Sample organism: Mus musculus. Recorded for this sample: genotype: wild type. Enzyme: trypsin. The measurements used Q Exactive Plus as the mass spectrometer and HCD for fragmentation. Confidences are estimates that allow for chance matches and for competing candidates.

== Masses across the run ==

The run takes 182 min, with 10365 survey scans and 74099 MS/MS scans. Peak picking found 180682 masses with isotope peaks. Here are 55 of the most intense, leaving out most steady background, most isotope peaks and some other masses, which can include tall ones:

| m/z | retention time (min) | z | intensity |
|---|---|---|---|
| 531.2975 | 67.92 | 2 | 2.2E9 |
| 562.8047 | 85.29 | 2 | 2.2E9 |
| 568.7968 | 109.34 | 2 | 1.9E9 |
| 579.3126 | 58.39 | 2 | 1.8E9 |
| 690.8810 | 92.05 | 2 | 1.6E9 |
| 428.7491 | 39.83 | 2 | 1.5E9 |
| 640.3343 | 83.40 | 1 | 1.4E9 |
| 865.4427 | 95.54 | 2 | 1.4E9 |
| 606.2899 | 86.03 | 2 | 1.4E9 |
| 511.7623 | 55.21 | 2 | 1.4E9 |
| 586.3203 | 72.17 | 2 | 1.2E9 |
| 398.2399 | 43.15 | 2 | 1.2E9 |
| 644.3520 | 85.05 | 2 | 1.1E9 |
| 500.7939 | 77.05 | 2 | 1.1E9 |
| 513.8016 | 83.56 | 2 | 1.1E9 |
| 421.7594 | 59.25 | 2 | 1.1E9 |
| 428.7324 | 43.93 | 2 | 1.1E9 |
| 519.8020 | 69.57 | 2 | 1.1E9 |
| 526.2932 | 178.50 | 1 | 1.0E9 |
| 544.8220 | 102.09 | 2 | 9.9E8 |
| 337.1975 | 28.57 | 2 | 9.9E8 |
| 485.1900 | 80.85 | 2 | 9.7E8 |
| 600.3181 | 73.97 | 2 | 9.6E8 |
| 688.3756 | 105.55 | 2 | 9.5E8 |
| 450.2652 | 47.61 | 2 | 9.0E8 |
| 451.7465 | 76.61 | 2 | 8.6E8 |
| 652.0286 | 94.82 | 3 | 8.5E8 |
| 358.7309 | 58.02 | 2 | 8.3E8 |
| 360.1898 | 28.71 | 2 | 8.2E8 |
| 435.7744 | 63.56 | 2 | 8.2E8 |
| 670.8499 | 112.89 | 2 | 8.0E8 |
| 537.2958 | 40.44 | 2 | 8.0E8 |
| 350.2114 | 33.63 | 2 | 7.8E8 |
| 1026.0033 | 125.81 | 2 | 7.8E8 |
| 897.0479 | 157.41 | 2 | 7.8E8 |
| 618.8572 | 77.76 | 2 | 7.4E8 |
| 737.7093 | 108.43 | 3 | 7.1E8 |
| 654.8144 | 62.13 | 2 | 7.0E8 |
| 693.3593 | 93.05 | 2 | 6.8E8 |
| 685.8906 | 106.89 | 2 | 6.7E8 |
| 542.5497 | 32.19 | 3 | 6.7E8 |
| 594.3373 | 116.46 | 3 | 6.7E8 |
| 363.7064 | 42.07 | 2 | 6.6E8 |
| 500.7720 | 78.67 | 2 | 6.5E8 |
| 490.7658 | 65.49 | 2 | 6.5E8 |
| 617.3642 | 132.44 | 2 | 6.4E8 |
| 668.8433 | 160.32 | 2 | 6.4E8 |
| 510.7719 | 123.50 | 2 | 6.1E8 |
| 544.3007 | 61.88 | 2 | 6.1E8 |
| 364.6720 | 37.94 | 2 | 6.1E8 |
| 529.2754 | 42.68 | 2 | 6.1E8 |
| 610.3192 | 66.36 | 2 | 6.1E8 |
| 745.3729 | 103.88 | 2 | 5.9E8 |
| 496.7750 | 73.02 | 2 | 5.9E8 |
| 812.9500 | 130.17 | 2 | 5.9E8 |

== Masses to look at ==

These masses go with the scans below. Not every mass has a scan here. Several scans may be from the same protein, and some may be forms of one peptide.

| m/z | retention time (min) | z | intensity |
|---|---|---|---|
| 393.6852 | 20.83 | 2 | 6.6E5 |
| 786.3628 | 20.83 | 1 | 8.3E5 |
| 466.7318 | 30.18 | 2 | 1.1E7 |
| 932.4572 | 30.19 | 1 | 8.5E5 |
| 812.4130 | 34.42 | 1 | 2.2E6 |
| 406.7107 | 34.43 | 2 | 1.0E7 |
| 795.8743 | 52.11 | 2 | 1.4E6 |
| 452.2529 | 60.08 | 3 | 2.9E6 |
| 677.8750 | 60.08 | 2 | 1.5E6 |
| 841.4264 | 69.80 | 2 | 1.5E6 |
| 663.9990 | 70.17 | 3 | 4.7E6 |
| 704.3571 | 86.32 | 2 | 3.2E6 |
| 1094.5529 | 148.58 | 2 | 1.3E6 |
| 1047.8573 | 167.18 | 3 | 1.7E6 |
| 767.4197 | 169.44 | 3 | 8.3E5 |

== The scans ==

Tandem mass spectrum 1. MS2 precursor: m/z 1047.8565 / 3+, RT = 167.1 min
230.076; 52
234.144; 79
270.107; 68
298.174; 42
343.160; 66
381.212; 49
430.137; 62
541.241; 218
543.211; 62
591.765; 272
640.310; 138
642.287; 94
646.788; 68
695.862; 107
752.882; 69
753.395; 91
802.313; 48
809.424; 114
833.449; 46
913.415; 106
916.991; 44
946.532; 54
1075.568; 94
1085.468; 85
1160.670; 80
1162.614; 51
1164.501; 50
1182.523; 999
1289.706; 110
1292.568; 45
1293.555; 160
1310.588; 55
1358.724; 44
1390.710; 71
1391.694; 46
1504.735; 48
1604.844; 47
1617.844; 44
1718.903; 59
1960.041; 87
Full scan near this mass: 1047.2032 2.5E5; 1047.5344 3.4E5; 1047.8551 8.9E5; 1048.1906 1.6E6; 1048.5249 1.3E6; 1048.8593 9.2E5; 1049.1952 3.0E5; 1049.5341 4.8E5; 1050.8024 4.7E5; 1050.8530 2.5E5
Match: LTPISVLDHALESLDNLQPGDC[+57.0215]IVC[+57.0215]FSK
How sure: very likely
Runners-up: none
Source protein: ATP-dependent RNA helicase SUPV3L1, mitochondrial (Supv3l1, Q80YD1)
Ion assignments:
mz,ion
230.08,int DN
234.14,y2
270.11,int PGD
298.17,int PIS
343.16,int LDN
381.21,y3
430.14,int PGDC[+57.0215]
541.24,y4
591.77,y10++
640.31,y5
642.29,int PGDC[+57.0215]IV
646.79,y11-H2O++
753.40,y6
913.42,y7
1085.47,y9
1160.67,b11
1182.52,y10
1289.71,b12
1292.57,y11-H2O
1293.56,y11-NH3
1310.59,y11
1358.72,b13-H2O
1604.84,b15
1718.90,b16
1960.04,b18

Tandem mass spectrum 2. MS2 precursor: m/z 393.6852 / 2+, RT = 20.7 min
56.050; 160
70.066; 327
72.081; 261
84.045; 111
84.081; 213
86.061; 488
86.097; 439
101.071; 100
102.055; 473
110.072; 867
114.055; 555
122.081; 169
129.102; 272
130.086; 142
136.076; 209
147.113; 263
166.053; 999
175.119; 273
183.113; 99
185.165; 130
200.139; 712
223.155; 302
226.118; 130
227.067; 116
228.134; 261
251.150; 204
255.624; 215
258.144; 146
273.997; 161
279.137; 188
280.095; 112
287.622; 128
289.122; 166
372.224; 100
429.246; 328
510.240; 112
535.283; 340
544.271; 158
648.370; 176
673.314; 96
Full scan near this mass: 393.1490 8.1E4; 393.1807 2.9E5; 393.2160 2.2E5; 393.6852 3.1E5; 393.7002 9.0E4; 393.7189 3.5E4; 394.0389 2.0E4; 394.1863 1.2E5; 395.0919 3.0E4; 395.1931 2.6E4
Match: [+42.0106]-AEDGPQK
How sure: near certain
Runners-up: none
Source protein: Olfactory marker protein (Omp, Q64288)
Ion assignments:
mz,ion
70.07,imm. P
84.05,imm. E-H2O
84.08,imm. K-NH3
86.06,a1
101.07,imm. Q
102.06,imm. E
114.06,b1
129.10,y1-H2O
130.09,y1-NH3
147.11,y1
258.14,y2-NH3
372.22,y3
429.25,y4
544.27,y5
673.31,y6

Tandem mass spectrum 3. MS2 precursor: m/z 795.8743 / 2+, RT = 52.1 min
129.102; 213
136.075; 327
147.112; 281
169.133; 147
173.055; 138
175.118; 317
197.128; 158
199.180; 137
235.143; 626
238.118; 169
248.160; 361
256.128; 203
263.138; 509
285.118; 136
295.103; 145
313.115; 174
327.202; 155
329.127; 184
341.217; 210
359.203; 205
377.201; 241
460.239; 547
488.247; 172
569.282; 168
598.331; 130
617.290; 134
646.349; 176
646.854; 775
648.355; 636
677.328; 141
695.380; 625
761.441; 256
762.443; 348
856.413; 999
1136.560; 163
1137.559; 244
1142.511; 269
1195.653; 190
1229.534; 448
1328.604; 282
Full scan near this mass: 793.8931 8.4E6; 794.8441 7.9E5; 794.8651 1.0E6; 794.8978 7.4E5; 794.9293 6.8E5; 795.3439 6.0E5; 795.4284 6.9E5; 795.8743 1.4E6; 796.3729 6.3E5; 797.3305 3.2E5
Match: YVVSGNDPAAEEPSR
How sure: near certain
Runners-up: none
Source protein: Microtubule-associated protein 1B (Map1b, P14873)
Ion assignments:
mz,ion
136.08,imm. Y
175.12,y1
235.14,a2
263.14,b2
359.20,y3
488.25,y4
617.29,y5
856.41,y8
1142.51,y11
1229.53,y12
1328.60,y13

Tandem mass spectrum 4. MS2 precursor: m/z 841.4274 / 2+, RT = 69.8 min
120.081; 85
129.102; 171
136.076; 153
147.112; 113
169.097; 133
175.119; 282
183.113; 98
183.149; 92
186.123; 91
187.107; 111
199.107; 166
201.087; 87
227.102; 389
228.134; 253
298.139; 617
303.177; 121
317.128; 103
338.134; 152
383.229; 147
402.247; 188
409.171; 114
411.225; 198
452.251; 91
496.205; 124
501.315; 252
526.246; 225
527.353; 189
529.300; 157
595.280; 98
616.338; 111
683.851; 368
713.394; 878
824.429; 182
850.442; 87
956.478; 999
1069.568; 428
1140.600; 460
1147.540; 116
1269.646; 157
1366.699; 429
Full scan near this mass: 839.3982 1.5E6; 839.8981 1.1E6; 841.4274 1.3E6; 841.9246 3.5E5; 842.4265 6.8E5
Match: VSEPEAIDQPDVVQR
How sure: near certain
Runners-up: none
Source protein: Brefeldin A-inhibited guanine nucleotide-exchange protein 3 (Arfgef3, Q3UGY8)
Ion assignments:
mz,ion
169.10,b2-H2O
175.12,y1
187.11,b2
199.11,int EP-CO
201.09,int EA
227.10,int EP
228.13,int VQ
298.14,b3-H2O
303.18,y2
402.25,y3
411.23,int PEAI
501.32,y4
616.34,y5
683.85,y12++
713.39,y6
824.43,y7-NH3
956.48,y8
1069.57,y9
1140.60,y10
1269.65,y11
1366.70,y12

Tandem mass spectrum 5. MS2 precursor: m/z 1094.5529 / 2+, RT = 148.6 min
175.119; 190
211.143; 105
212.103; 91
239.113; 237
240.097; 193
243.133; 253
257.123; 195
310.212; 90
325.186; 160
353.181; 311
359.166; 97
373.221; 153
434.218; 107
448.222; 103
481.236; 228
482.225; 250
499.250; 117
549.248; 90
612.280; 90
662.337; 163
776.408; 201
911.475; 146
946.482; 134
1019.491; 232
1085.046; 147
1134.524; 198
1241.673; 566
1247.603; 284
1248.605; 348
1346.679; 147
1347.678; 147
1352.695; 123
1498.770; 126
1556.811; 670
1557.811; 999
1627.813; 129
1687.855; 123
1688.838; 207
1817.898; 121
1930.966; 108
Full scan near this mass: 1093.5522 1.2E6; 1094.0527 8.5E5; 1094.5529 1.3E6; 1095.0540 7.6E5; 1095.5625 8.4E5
Match: QQLEMPLVLDQDLTQQMR isolated at M+2
How sure: near certain
Runners-up: none
Source protein: Olfactory marker protein (Omp, Q64288)
Ion assignments:
mz,ion
175.12,y1
211.14,int PL
239.11,b2-H2O
240.10,b2-NH3
243.13,int LE
257.12,b2
310.21,int PLV
353.18,b3-NH3
434.22,y3
481.24,b4-H2O
482.23,b4-NH3
499.25,b4
612.28,b5-H2O
776.41,y6
1019.49,y8
1085.05,p-NH3++
1134.52,y9
1247.60,y10
1248.61,y10 isotope
1346.68,y11
1347.68,y11 isotope
1556.81,y13
1557.81,y13 isotope
1687.86,y14

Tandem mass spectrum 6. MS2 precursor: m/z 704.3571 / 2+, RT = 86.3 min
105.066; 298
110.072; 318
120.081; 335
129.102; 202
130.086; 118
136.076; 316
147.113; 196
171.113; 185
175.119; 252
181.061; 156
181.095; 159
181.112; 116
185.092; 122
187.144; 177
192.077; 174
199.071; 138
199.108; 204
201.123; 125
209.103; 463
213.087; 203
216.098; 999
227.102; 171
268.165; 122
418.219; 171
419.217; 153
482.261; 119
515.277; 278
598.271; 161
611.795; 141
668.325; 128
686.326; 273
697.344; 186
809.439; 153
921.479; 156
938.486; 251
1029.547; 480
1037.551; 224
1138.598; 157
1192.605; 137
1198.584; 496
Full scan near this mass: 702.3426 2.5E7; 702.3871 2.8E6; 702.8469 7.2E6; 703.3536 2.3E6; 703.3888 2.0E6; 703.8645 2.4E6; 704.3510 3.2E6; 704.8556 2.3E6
Match: SQYPEIEEVVSK
How sure: very likely
Runners-up: none
Source protein: NADH dehydrogenase [ubiquinone] 1 alpha subcomplex assembly factor 4 (Ndufaf4, Q9D1H6)
Ion assignments:
mz,ion
129.10,y1-H2O
130.09,y1-NH3
136.08,imm. Y
147.11,y1
199.07,b2-NH3
216.10,b2
515.28,y9++
598.27,int PEIEE
697.34,int PEIEEV
1029.55,y9
1192.61,y10

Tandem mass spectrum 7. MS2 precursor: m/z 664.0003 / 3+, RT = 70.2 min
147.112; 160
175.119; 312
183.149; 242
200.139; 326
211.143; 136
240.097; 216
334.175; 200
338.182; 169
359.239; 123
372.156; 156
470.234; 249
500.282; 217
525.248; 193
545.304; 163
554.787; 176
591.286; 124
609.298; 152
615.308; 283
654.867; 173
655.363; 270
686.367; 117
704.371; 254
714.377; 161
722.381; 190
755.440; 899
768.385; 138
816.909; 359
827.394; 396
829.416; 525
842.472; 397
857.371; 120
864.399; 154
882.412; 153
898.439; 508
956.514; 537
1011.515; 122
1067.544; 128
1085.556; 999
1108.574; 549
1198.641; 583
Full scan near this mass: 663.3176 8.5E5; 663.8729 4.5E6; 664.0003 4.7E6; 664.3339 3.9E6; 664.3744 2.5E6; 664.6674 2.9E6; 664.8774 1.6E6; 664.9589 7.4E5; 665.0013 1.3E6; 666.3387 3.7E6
Match: QQTPPGLC[+57.0215]PLAGNSVHADK
How sure: near certain
Runners-up: none
Source protein: Oligoribonuclease, mitochondrial (Rexo2, Q9D8S4)
Ion assignments:
mz,ion
147.11,y1
240.10,b2-NH3
470.23,y4
525.25,int PPGLC[+57.0215]
554.79,y11++
591.29,b6-H2O
609.30,b6
704.37,b7-H2O
722.38,b7
768.39,y15++
816.91,y16++
827.39,y8
829.42,b16++
864.40,b8-H2O
882.41,b8
898.44,y9
1011.52,y10
1108.57,y11
Further peaks fit a co-eluting peptide: KLENSPLGEALR, charge 2, m/z 663.87; its peaks: y1 175.12, y3 359.24, y5 545.30, y7 755.44, y8 842.47, y9 956.51, y10 1085.56, y11 1198.64

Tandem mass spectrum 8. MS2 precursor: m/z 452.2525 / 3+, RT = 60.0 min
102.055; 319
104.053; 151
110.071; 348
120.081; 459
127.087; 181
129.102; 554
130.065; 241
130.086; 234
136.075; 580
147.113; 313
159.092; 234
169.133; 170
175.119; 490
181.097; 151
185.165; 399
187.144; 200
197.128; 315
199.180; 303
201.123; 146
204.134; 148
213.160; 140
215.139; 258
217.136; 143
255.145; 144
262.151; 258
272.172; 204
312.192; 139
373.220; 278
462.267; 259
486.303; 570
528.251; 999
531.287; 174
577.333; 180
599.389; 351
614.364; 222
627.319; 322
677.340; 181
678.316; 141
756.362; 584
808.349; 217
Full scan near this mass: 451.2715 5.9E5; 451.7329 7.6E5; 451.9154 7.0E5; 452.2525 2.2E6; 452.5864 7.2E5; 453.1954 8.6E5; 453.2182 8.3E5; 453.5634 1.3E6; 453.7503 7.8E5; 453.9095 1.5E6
Match: RANADVEIITPR
How sure: near certain
Runners-up: none
Source protein: Phospholipid phosphatase-related protein type 4 (Plppr4, Q7TME0)
Ion assignments:
mz,ion
102.06,imm. E
175.12,y1
255.15,y2-NH3
272.17,y2
312.19,int ITP
373.22,y3
486.30,y4
528.25,b5
599.39,y5
627.32,b6
756.36,b7

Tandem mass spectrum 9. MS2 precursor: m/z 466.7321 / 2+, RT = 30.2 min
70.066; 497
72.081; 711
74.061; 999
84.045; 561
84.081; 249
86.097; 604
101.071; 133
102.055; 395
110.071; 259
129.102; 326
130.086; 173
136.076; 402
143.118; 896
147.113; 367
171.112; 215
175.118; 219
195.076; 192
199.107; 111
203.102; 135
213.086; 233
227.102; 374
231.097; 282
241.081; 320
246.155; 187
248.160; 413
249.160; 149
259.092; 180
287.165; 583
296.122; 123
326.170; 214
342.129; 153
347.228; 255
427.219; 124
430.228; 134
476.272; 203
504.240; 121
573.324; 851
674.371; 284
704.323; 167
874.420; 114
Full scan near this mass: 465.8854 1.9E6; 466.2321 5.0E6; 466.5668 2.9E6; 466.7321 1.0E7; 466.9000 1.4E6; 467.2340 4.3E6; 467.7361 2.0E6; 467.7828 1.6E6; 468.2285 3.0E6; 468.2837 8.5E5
Match: EETPEVTK
How sure: near certain
Runners-up: none
Source protein: Microtubule-associated protein 1B (Map1b, P14873)
Ion assignments:
mz,ion
70.07,imm. P
72.08,imm. V
74.06,imm. T
84.05,imm. E-H2O
84.08,imm. K-NH3
102.06,a1
129.10,y1-H2O
130.09,y1-NH3
147.11,y1
171.11,int TP-CO
199.11,int TP
227.10,int PE
231.10,a2
241.08,b2-H2O
248.16,y2
259.09,b2
287.17,y5++
326.17,int PEV
342.13,b3-H2O
347.23,y3
427.22,int TPEV
476.27,y4
573.32,y5
674.37,y6

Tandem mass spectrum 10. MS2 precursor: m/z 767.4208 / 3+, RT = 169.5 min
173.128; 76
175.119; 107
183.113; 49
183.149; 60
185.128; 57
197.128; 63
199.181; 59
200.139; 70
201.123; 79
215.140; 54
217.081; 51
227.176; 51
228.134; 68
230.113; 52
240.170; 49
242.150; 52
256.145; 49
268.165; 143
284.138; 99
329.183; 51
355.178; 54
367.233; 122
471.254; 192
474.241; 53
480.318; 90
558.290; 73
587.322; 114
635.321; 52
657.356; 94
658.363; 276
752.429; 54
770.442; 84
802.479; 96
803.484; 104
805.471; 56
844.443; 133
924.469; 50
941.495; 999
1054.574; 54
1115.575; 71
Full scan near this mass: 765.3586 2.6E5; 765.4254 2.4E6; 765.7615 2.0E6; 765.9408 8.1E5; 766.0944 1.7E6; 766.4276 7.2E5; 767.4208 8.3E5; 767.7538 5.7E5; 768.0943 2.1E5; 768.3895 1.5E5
Match: TQSLQVLFSELIPWAIQNGR
How sure: near certain
Runners-up: none
Source protein: Ubiquinone biosynthesis protein COQ4 homolog, mitochondrial (Coq4, Q8BGB8)
Ion assignments:
mz,ion
173.13,int SL-CO
175.12,y1
183.11,int SL-H2O
185.13,int AI
199.18,int LI-CO
200.14,int QV-CO
201.12,int SL
217.08,int SE
227.18,int LI
228.13,int QV
230.11,b2
242.15,int LQ
256.15,int PW-CO
284.14,int PW
329.18,int QSL
355.18,int PWA
471.25,y8++
474.24,y4
558.29,b5
587.32,y5
657.36,b6
658.36,y6
752.43,b7-H2O
770.44,b7
844.44,y7
924.47,y8-NH3
941.50,y8
1054.57,y9
1115.58,b10-H2O

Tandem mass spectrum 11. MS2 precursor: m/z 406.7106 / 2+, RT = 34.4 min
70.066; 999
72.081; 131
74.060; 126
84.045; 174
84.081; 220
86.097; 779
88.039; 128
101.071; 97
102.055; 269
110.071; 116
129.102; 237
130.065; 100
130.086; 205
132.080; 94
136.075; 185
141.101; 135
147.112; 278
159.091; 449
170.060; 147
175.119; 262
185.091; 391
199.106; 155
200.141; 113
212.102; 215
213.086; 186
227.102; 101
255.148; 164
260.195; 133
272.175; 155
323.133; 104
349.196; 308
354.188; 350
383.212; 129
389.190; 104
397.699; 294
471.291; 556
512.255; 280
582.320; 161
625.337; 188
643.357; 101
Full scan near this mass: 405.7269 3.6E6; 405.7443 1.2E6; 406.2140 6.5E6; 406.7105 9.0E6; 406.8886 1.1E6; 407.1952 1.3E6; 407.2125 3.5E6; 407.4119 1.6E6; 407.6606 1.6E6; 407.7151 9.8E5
Match: DPEPNIK
How sure: near certain
Runners-up: none
Source protein: Microtubule-associated protein 1B (Map1b, P14873)
Ion assignments:
mz,ion
70.07,imm. P
84.05,imm. E-H2O
84.08,imm. K-NH3
86.10,imm. L/I
88.04,a1
102.06,imm. E
129.10,y1-H2O
130.09,y1-NH3
147.11,y1
185.09,a2
199.11,int PE-CO
212.10,int PN
213.09,b2
227.10,int PE
260.20,y2
349.20,y6++
471.29,y4
582.32,y5-H2O

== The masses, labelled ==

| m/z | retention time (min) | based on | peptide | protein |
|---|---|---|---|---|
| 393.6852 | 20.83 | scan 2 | [+42.0106]-AEDGPQK | Omp |
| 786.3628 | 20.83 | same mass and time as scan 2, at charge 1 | [+42.0106]-AEDGPQK | Omp |
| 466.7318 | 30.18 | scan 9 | EETPEVTK | Map1b |
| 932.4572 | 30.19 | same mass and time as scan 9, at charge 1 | EETPEVTK | Map1b |
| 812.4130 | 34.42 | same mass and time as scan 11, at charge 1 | DPEPNIK | Map1b |
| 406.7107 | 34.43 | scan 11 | DPEPNIK | Map1b |
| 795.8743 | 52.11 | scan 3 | YVVSGNDPAAEEPSR | Map1b |
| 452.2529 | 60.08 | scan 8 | RANADVEIITPR | Plppr4 |
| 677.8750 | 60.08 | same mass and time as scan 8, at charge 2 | RANADVEIITPR | Plppr4 |
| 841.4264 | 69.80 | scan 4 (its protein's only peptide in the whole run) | VSEPEAIDQPDVVQR | Arfgef3 (rests on one peptide) |
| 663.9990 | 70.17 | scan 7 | QQTPPGLC[+57.0215]PLAGNSVHADK | Rexo2 |
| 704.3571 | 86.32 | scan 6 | SQYPEIEEVVSK | Ndufaf4 |
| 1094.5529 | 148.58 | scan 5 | QQLEMPLVLDQDLTQQMR isolated at M+2 | Omp |
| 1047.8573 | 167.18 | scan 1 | LTPISVLDHALESLDNLQPGDC[+57.0215]IVC[+57.0215]FSK | Supv3l1 |
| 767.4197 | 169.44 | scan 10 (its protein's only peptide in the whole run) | TQSLQVLFSELIPWAIQNGR | Coq4 (rests on one peptide) |

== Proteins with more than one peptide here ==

- Scans 2 and 5: 2 peptides of Olfactory marker protein (Omp, Q64288). These scans cover residues 2-26 of its 163 residues.
- Scans 3, 9 and 11: 3 peptides of Microtubule-associated protein 1B (Map1b, P14873). These scans cover residues 367-373, 563-570 and 2381-2395 of its 2464 residues.